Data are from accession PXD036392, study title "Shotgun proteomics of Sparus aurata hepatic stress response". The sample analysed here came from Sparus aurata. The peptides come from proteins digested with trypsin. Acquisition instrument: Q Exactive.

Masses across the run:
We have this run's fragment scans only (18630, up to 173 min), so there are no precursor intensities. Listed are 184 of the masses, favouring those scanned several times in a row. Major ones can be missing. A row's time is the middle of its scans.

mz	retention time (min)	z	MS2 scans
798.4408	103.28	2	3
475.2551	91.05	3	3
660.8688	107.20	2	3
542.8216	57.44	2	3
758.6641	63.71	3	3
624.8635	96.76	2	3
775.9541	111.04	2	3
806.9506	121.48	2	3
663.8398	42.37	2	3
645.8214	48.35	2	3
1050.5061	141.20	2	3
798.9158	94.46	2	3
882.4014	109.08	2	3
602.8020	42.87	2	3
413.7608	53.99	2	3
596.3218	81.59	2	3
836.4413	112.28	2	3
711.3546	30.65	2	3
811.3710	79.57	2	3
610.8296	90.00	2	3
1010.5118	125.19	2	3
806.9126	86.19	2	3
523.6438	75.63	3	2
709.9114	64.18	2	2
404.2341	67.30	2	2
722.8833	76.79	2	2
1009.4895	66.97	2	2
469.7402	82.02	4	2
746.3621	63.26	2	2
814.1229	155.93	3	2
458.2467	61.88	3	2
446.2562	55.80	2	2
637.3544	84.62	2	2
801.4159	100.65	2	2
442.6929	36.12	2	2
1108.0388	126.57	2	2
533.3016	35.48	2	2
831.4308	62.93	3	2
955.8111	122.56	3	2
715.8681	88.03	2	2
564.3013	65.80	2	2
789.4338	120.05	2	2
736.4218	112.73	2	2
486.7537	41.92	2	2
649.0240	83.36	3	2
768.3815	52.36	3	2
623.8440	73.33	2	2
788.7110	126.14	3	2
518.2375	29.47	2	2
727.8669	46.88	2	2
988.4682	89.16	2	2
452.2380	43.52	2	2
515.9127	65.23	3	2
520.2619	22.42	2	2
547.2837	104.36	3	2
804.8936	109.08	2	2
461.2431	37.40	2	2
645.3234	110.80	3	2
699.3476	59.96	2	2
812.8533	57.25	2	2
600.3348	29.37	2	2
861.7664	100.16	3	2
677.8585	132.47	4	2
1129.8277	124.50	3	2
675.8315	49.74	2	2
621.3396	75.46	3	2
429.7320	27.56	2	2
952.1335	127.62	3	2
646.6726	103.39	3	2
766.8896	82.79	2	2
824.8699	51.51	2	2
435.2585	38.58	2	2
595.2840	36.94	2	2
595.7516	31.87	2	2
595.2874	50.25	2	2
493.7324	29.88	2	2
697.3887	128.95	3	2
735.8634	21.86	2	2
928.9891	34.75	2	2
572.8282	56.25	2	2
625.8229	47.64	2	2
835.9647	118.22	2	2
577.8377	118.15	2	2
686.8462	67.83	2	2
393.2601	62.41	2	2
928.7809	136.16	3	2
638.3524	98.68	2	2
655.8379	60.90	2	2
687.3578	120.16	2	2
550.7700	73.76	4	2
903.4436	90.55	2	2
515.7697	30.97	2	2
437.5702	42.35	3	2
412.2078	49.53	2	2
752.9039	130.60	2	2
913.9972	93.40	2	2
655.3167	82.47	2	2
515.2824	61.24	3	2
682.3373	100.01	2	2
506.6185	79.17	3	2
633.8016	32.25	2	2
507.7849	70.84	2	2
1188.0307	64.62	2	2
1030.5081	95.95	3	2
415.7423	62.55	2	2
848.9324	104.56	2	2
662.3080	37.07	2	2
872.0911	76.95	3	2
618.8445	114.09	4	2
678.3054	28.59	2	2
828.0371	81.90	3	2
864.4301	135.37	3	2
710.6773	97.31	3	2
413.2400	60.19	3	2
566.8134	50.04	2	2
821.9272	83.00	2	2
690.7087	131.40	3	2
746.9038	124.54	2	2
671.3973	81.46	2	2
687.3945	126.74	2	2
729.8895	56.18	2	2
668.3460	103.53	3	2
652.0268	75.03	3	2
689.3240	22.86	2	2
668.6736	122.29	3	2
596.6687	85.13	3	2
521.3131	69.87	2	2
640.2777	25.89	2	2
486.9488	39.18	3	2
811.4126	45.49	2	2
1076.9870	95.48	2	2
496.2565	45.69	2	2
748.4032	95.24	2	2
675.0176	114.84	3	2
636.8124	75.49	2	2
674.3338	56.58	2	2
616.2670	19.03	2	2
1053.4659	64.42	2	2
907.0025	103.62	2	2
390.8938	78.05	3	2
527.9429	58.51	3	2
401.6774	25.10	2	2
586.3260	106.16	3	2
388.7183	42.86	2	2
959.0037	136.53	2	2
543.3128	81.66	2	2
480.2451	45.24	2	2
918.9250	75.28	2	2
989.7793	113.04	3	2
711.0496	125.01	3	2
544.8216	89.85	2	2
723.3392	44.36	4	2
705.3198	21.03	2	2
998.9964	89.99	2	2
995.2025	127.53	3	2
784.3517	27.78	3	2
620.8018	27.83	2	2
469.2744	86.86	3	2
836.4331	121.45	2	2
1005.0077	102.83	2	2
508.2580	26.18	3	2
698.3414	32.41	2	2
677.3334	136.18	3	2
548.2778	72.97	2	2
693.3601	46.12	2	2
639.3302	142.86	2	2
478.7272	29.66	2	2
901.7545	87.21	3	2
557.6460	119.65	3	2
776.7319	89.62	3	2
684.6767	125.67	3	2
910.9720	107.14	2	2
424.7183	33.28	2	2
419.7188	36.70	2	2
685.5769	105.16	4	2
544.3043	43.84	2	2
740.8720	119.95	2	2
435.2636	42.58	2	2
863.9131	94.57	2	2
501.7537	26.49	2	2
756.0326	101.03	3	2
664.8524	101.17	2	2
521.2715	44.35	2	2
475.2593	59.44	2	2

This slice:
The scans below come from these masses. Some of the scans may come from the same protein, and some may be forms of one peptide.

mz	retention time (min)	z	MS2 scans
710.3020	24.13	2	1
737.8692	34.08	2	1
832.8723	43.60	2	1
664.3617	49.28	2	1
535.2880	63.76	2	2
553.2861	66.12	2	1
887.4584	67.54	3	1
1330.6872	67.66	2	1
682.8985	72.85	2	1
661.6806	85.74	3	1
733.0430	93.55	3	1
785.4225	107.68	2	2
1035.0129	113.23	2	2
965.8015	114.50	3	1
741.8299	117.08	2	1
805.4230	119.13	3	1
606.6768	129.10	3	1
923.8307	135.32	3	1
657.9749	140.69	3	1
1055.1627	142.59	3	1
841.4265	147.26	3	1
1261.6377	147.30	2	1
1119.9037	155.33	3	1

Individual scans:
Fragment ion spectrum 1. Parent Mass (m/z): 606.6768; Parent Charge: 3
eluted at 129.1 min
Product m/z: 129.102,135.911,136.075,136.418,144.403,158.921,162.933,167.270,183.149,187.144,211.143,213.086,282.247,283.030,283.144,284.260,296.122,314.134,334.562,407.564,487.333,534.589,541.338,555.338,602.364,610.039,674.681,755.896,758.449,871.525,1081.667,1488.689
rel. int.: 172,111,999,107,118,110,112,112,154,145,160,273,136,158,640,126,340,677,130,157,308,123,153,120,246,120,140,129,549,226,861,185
Leading candidate: YFPDTIPLIGVDALKR 90%
What each peak is:
- Y immonium, 136.08
- internal IP-CO, 183.15
- internal IP, 211.14
- internal PD, 213.09
- a2, 283.14
- internal PDT-H2O, 296.12
- internal PDT, 314.13
- y4, 487.33
- y10^2+, 541.34
- y5, 602.36
- y7, 758.45
- y8, 871.53
- y10, 1081.67

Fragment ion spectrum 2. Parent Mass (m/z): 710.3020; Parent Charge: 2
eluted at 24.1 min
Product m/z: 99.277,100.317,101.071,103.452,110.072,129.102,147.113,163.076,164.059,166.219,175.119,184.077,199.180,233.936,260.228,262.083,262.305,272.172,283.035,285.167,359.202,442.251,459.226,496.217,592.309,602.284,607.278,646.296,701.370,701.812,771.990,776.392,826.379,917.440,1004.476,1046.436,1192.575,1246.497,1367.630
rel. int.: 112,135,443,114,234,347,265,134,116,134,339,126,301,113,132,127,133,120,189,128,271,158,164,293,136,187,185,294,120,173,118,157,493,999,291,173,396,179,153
Leading candidate: not identified

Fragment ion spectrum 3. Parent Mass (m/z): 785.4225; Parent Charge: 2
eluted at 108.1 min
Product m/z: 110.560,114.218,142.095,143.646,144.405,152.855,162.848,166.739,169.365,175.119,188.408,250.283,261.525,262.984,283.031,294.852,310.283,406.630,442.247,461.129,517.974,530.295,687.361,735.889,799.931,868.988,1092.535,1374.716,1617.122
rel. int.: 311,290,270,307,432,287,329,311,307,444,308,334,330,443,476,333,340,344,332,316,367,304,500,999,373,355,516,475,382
Leading candidate: no peptide assigned

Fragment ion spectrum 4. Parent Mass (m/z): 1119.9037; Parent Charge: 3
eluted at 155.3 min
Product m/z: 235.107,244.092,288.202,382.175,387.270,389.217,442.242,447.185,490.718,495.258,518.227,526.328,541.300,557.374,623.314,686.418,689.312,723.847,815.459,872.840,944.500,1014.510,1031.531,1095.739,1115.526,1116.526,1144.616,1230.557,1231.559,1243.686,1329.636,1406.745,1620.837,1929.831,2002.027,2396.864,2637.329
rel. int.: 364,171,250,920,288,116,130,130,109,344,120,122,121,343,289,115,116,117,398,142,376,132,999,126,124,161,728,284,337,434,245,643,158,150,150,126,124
Leading candidate: SFFLQPGEYLEQGIQDVYVLSEEEGLVLR 99%
What each peak is:
- b2, 235.11
- internal QD, 244.09
- y2, 288.20
- b3, 382.18
- y3, 387.27
- internal FLQ, 389.22
- internal PGEY, 447.19
- b4, 495.26
- y5, 557.37
- b5, 623.31
- y6, 686.42
- internal PGEYLE, 689.31
- y7, 815.46
- y8, 944.50
- y9-NH3, 1014.51
- y9, 1031.53
- y10, 1144.62
- y11, 1243.69
- y12, 1406.75
- y14, 1620.84

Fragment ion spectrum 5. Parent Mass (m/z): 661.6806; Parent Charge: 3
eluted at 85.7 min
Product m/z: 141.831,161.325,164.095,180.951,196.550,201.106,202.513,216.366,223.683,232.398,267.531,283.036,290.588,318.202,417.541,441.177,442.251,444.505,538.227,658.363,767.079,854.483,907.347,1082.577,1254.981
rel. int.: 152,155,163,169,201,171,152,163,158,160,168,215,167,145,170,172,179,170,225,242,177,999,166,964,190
Leading candidate: IPYYNIHPMPVQINQR 60%; or other 40%
What each peak is:
- internal YYN, 441.18
- internal PYYN, 538.23
- y5, 658.36
- y7, 854.48
- y9, 1082.58

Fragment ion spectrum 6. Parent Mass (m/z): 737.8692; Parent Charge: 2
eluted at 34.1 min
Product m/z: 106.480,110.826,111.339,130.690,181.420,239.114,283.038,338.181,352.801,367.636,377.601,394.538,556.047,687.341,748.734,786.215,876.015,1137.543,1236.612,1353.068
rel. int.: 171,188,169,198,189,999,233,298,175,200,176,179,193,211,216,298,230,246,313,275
Leading candidate: THVDSMTSQTLVR 90%
What each peak is:
- b2, 239.11
- b3, 338.18
- y12^2+, 687.34
- y10, 1137.54
- y11, 1236.61

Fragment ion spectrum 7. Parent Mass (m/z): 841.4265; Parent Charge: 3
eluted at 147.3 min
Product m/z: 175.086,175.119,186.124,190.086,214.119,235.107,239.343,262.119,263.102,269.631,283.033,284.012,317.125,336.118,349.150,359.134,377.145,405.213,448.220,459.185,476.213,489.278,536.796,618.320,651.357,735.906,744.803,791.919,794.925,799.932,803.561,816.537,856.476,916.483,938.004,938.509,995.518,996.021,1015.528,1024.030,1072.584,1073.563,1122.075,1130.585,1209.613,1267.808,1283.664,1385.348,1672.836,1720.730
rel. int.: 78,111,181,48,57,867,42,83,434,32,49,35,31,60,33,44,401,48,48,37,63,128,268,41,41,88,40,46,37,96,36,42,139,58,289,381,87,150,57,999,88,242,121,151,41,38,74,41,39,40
Leading candidate: DFNVGDYIQAVLDRNLAENISR 99%
What each peak is:
- y1, 175.12
- internal NV-CO, 186.12
- internal NV, 214.12
- a2, 235.11
- internal FN, 262.12
- b2, 263.10
- internal GDY, 336.12
- a3, 349.15
- b3-H2O, 359.13
- b3, 377.15
- internal YIQ, 405.21
- a4, 448.22
- b4-NH3, 459.19
- b4, 476.21
- y4, 489.28
- y9^2+, 536.80
- y5, 618.32
- y13^2+, 735.91
- y14^2+, 799.93
- y15^2+, 856.48
- y8, 916.48
- y16^2+, 938.00
- y16^2+ isotope, 938.51
- y17^2+, 995.52
- y17^2+ isotope, 996.02
- y18^2+, 1024.03
- y9, 1072.58
- y19^2+, 1073.56
- y20^2+, 1130.59
- y11-NH3, 1283.66

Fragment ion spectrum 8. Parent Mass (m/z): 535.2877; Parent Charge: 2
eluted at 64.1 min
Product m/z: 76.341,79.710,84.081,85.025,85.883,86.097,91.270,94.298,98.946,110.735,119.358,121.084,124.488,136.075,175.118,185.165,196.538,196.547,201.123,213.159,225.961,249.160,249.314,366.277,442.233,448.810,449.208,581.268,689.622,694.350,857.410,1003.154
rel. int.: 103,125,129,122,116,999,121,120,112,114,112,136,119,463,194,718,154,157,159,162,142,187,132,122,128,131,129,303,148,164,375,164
Leading candidate: VIYLENYR 98%
What each peak is:
- L/I immonium, 86.10
- Y immonium, 136.08
- y1, 175.12
- a2, 185.17
- b2, 213.16
- y4, 581.27
- y5, 694.35
- y6, 857.41

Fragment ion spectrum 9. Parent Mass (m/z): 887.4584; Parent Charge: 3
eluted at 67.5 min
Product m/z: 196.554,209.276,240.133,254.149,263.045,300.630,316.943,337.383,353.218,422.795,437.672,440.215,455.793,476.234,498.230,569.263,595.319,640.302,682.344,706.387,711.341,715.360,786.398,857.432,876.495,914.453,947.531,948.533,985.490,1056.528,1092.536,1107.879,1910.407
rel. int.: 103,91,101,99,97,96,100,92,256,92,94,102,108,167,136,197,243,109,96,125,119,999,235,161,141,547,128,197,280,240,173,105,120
Leading candidate: LASVPAGGAVAAPSAAGGGAAAAGAAPAAAEEK 60%; or other 40%
What each peak is:
- internal AAP, 240.13
- b3-H2O, 254.15
- b4-H2O, 353.22
- internal PAAAE, 440.22
- y4, 476.23
- b9-H2O, 706.39
- y7, 715.36
- y8, 786.40
- y9, 857.43
- b11-H2O, 876.50
- y10, 914.45
- b12-H2O, 947.53
- y11, 985.49
- y12, 1056.53

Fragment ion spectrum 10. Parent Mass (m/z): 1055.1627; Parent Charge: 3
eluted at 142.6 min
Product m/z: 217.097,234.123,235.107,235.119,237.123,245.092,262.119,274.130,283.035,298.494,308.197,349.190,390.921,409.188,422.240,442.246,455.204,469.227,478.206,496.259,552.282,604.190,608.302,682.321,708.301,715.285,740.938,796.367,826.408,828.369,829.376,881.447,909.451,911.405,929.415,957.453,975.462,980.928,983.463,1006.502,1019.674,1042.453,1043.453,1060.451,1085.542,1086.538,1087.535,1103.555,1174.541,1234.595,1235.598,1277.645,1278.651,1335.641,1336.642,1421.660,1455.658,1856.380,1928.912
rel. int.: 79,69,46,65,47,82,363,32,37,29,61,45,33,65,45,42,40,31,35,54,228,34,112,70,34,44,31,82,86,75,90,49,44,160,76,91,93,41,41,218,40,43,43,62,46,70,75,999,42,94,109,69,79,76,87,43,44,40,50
Leading candidate: FNFSQTYIPHGYMELTMPPINGEFAMK 99%
What each peak is:
- internal FS-H2O, 217.10
- a2, 234.12
- internal FS, 235.11
- internal PH, 235.12
- b2-NH3, 245.09
- b2, 262.12
- internal PPI, 308.20
- y3, 349.19
- b3, 409.19
- internal PPIN, 422.24
- internal PHGY, 455.20
- b4-H2O, 478.21
- y4, 496.26
- y10^2+, 552.28
- internal PPINGE, 608.30
- y6, 682.32
- b6-NH3, 708.30
- internal PHGYME, 715.29
- y7, 796.37
- y8, 909.45
- b8-H2O, 983.46
- y9, 1006.50
- y10-H2O, 1085.54
- y10-NH3, 1086.54
- y10-NH3 isotope, 1087.54
- y10, 1103.56
- y11, 1234.60
- y11 isotope, 1235.60
- y12, 1335.64
- y12 isotope, 1336.64
- b12, 1455.66

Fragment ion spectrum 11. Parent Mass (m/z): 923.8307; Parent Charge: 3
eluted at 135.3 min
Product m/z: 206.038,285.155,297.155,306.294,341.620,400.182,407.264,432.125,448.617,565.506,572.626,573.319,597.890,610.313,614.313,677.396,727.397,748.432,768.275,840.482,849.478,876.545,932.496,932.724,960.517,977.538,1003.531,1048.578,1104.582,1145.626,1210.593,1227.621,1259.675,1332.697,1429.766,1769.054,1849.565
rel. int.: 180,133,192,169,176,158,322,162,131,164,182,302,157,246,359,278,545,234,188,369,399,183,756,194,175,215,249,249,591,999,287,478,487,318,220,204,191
Leading candidate: VPSATSAIITNDGIGINPAQTAGNVFLK 90%
What each peak is:
- internal GIN, 285.16
- internal PAQ, 297.16
- internal NDGI, 400.18
- y3, 407.26
- y11^2+, 573.32
- b7, 614.31
- y6, 677.40
- b8, 727.40
- y7, 748.43
- b9, 840.48
- y8, 849.48
- y9-NH3, 960.52
- y9, 977.54
- y10, 1048.58
- y11, 1145.63
- b13-NH3, 1210.59
- b13, 1227.62
- y12, 1259.68
- y14, 1429.77

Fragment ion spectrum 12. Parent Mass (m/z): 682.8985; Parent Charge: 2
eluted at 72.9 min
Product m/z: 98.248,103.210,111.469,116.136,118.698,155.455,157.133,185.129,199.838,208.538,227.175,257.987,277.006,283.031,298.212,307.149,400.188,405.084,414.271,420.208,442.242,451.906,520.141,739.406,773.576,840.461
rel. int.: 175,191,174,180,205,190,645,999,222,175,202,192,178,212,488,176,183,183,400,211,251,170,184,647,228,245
Leading candidate: AIIINTPNNPIGK 90%
What each peak is:
- a2, 157.13
- b2, 185.13
- internal II, 227.18
- b3, 298.21
- y4, 414.27
- y7, 739.41
- y8, 840.46

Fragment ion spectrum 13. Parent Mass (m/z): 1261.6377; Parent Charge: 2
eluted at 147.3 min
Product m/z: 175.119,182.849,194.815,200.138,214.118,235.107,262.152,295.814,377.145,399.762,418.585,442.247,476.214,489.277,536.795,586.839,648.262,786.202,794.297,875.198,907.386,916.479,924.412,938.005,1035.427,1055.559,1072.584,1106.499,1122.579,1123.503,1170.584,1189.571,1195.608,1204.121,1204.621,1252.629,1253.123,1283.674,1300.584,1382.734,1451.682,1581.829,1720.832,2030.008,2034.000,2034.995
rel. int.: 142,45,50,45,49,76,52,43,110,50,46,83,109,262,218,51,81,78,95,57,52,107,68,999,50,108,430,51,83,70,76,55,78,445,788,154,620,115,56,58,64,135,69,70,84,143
Same neutral mass as scan 7, at another charge and at about the same time. Shared peaks include that scan's b3, b4, y1, y4, y8, y9 and y16^2+.
Leading candidate: DFNVGDYIQAVLDRNLAENISR 99%
What each peak is:
- y1, 175.12
- internal NV, 214.12
- a2, 235.11
- y2, 262.15
- b3, 377.15
- b4, 476.21
- y4, 489.28
- b6, 648.26
- b7-NH3, 794.30
- b8-NH3, 907.39
- y8, 916.48
- b8, 924.41
- y16^2+, 938.01
- y9-NH3, 1055.56
- y9, 1072.58
- b10, 1123.50
- y10-NH3, 1170.58
- y21-NH3^2+, 1195.61
- y21^2+, 1204.12
- y21^2+ isotope, 1204.62
- parent-H2O^2+, 1252.63
- parent-NH3^2+, 1253.12
- y11-NH3, 1283.67
- y12-NH3, 1382.73
- y14-NH3, 1581.83
- b15, 1720.83
- b18, 2034.00
- b18 isotope, 2035.00

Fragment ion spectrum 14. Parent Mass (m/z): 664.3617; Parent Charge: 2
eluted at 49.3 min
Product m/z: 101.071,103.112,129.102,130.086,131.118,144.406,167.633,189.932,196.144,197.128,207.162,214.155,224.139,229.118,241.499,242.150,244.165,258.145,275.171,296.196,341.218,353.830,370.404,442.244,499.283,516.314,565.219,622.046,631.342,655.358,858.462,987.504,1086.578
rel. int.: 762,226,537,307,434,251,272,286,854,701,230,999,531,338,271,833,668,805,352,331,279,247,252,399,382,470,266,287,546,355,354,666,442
Leading candidate: QLVEQVDQIQK 99%
What each peak is:
- a1, 101.07
- y1-H2O, 129.10
- y1-NH3, 130.09
- a2, 214.16
- b2-H2O, 224.14
- internal VE, 229.12
- b2, 242.15
- y2-NH3, 258.15
- y2, 275.17
- b3, 341.22
- y4-NH3, 499.28
- y4, 516.31
- y5, 631.34
- parent-H2O^2+, 655.36
- y7, 858.46
- y8, 987.50
- y9, 1086.58

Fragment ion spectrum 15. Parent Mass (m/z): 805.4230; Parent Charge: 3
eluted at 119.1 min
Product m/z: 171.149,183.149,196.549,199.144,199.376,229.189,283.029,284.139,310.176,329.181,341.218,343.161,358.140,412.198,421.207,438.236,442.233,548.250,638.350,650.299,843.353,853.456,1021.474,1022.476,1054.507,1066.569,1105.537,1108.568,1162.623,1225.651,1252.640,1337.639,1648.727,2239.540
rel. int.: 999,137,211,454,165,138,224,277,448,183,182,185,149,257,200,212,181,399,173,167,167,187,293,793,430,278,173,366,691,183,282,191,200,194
Leading candidate: VVGGEVARPNSWPWQISLQYK 90%
What each peak is:
- a2, 171.15
- b2, 199.14
- internal WP, 284.14
- y2, 310.18
- internal QIS, 329.18
- internal VGGE, 343.16
- internal PWQ, 412.20
- y3-NH3, 421.21
- y3, 438.24
- b5, 442.23
- y5, 638.35
- b11, 1066.57
- y19^2+, 1108.57
- y9, 1162.62
- b12, 1252.64

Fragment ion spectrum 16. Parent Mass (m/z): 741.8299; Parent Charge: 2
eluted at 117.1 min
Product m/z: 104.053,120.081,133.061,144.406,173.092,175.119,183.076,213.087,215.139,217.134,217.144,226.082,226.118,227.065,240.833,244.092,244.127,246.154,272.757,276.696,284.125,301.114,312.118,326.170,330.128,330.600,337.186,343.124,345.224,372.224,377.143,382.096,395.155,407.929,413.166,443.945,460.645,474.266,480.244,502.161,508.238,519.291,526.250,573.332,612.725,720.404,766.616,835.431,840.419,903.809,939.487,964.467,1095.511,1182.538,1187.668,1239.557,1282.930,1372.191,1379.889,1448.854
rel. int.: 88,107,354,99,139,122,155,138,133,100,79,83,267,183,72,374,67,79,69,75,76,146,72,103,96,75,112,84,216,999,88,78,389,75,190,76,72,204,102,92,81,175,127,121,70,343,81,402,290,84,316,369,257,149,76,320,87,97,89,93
Leading candidate: DQGSMEDFVEGLR 99%
What each peak is:
- M immonium, 104.05
- F immonium, 120.08
- y1, 175.12
- b2-H2O, 226.08
- b2-NH3, 227.07
- b2, 244.09
- b3, 301.11
- y3, 345.22
- y4, 474.27
- b5-NH3, 502.16
- y5, 573.33
- y6, 720.40
- y7, 835.43
- y8, 964.47
- y9, 1095.51
- y10, 1182.54
- y11, 1239.56
Probably mixed in: EAETLVSSFFPQK/2 at m/z 741.88, with b3 330.13, y3 372.22, y4 519.29, y7 840.42, y8 939.49

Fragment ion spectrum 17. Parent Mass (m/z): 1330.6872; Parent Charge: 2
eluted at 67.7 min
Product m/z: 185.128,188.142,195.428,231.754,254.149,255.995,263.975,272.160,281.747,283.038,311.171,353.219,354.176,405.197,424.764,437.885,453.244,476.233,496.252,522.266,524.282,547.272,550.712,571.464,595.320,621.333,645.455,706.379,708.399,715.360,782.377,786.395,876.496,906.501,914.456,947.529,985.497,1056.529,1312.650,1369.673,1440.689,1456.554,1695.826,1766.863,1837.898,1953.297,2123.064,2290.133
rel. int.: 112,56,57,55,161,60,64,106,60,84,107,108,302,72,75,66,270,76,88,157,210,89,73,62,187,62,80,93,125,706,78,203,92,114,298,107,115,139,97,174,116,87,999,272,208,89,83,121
Leading candidate: LASVPAGGAVAAPSAAGGGAAAAGAAPAAAEEK 99%
What each peak is:
- b2, 185.13
- b3-H2O, 254.15
- b3, 272.16
- internal AAPA, 311.17
- b4-H2O, 353.22
- internal PAGGA, 354.18
- y3, 405.20
- internal PAGGAV, 453.24
- y4, 476.23
- y5, 547.27
- b9-H2O, 706.38
- y7, 715.36
- y8, 786.40
- b11-H2O, 876.50
- y10, 914.46
- b12-H2O, 947.53
- y11, 985.50
- y12, 1056.53
- y16, 1312.65
- y17, 1369.67
- y18, 1440.69
- y21, 1695.83
- y22, 1766.86
- y23, 1837.90
- y29, 2290.13

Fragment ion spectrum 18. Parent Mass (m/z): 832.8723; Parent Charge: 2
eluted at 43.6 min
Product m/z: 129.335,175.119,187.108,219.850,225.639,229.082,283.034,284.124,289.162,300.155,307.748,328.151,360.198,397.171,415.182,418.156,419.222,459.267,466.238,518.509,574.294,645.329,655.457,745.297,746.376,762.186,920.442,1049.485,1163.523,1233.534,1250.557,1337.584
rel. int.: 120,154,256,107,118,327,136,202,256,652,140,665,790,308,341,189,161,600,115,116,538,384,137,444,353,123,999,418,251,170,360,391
Leading candidate: [Acetyl]-ADVSSNESSTADVANR 99%
What each peak is:
- y1, 175.12
- internal VS, 187.11
- b2, 229.08
- y2, 289.16
- a3, 300.16
- b3, 328.15
- y3, 360.20
- b4-H2O, 397.17
- b4, 415.18
- internal SSNE, 418.16
- y4, 459.27
- y5, 574.29
- y6, 645.33
- b7, 745.30
- y7, 746.38
- y9, 920.44
- y10, 1049.49
- y11, 1163.52
- y12-NH3, 1233.53
- y12, 1250.56
- y13, 1337.58

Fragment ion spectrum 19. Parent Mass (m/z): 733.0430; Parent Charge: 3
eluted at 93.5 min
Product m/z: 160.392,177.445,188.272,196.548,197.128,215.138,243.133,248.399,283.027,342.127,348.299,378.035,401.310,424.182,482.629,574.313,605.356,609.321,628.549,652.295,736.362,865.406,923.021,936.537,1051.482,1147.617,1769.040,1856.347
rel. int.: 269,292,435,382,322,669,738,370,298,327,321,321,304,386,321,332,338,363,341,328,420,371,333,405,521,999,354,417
Leading candidate: ELLTEAETYPNTTLNFGRK 60%; or other 40%
What each peak is:
- a2, 215.14
- b2, 243.13
- y10^2+, 574.31
- y8, 936.54
- y10, 1147.62

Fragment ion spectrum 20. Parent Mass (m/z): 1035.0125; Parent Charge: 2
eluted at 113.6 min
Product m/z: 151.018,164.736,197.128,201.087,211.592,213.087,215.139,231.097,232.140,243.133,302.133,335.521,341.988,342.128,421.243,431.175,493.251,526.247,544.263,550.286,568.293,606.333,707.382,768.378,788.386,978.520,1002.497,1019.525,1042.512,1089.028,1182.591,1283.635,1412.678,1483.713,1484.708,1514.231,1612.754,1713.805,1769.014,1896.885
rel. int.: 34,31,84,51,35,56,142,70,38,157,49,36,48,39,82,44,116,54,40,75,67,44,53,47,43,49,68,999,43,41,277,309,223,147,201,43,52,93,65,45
Leading candidate: ELLTEAETYPNTTLNFGR 99%
What each peak is:
- internal EA, 201.09
- internal TE-H2O, 213.09
- a2, 215.14
- internal TE, 231.10
- y2, 232.14
- b2, 243.13
- internal TEA, 302.13
- internal TEAE, 431.18
- y4, 493.25
- b5-H2O, 568.29
- y5, 606.33
- y6, 707.38
- b7-H2O, 768.38
- y9-NH3, 1002.50
- y9, 1019.53
- y10, 1182.59
- y11, 1283.64
- y12, 1412.68
- y13, 1483.71
- y13 isotope, 1484.71
- y14, 1612.75
- y15, 1713.81

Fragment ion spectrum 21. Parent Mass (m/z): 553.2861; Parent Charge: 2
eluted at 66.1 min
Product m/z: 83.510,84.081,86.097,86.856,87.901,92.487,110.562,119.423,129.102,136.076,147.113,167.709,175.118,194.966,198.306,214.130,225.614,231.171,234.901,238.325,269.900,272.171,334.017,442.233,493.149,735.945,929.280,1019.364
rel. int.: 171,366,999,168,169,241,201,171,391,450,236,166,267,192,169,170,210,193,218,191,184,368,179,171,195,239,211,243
Leading candidate: no reliable match

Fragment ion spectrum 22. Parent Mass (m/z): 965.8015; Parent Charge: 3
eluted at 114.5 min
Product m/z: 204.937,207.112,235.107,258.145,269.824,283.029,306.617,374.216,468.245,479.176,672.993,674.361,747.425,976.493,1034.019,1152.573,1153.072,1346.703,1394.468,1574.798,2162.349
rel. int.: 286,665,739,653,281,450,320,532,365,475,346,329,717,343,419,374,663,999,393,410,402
Leading candidate: SFEDITHNIETQEYQVVDVRPYGR 60%; or other 40%
What each peak is:
- a2, 207.11
- b2, 235.11
- y6^2+, 374.22
- b4, 479.18
- y6, 747.43
- y16^2+, 976.49
- y19^2+, 1152.57
- y19^2+ isotope, 1153.07

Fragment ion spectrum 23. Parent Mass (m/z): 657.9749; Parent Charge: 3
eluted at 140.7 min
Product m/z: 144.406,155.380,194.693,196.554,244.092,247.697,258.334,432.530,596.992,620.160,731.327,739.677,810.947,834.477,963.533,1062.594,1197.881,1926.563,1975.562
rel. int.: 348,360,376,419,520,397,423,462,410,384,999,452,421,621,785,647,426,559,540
Against scan 16, the neutral mass is about 489.26 Da heavier. Recurring here: that scan's b2. Shifted by that mass: scan 16's y3 to 834.48 (y7 here), y4 to 963.53 (y8 here), y5 to 1062.59 (y9 here).
Leading candidate: DQGSMEDFVEGLRVFDK 90%
What each peak is:
- b2, 244.09
- y7, 834.48
- y8, 963.53
- y9, 1062.59

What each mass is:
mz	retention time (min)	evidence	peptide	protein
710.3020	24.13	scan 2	unknown	-
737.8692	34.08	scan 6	THVDSMTSQTLVR	CAD
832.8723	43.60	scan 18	[Acetyl]-ADVSSNESSTADVANR	PRKCA
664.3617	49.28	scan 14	QLVEQVDQIQK	TMED9
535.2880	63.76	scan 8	VIYLENYR	PYGL
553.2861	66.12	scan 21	unknown	-
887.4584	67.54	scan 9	LASVPAGGAVAAPSAAGGGAAAAGAAPAAAEEK (uncertain)	RPLP2, if the peptide is right
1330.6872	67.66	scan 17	LASVPAGGAVAAPSAAGGGAAAAGAAPAAAEEK	RPLP2
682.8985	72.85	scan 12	AIIINTPNNPIGK	KYAT3
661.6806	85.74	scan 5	IPYYNIHPMPVQINQR (uncertain)	H6PD, if the peptide is right
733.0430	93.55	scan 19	ELLTEAETYPNTTLNFGRK (uncertain)	KMO, if the peptide is right
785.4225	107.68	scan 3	unknown	-
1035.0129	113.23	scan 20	ELLTEAETYPNTTLNFGR	KMO
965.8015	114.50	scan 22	SFEDITHNIETQEYQVVDVRPYGR (uncertain)	Sulfurtransferase (A0A671WIK7), if the peptide is right
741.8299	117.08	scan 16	DQGSMEDFVEGLR	EF-hand domain-containing protein (A0A671X442)
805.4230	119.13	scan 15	VVGGEVARPNSWPWQISLQYK	CELA1
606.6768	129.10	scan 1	YFPDTIPLIGVDALKR	KMO
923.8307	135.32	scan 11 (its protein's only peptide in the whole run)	VPSATSAIITNDGIGINPAQTAGNVFLK	UFM1 (rests on one peptide)
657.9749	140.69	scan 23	DQGSMEDFVEGLRVFDK	EF-hand domain-containing protein (A0A671X442)
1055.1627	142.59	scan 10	FNFSQTYIPHGYMELTMPPINGEFAMK	KMO
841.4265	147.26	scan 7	DFNVGDYIQAVLDRNLAENISR	PYGL
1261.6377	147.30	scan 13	DFNVGDYIQAVLDRNLAENISR	PYGL
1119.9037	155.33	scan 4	SFFLQPGEYLEQGIQDVYVLSEEEGLVLR	MVP

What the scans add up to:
- Scans 1, 10 and 20: 3 peptides of Kynurenine 3-monooxygenase (KMO, A0A671TRG2). These scans cover residues 120-137, 186-212 and 263-278 of its 471 residues. Scan 19 may belong here too.
- Scans 7, 8 and 13: 2 peptides of Alpha-1,4 glucan phosphorylase (PYGL, A0A671WEA0). These scans cover residues 257-278 and 641-648 of its 853 residues.
- Scans 16 and 23: 2 peptides of EF-hand domain-containing protein (zgc:153867, A0A671X442). These scans cover residues 140-156 of its 221 residues.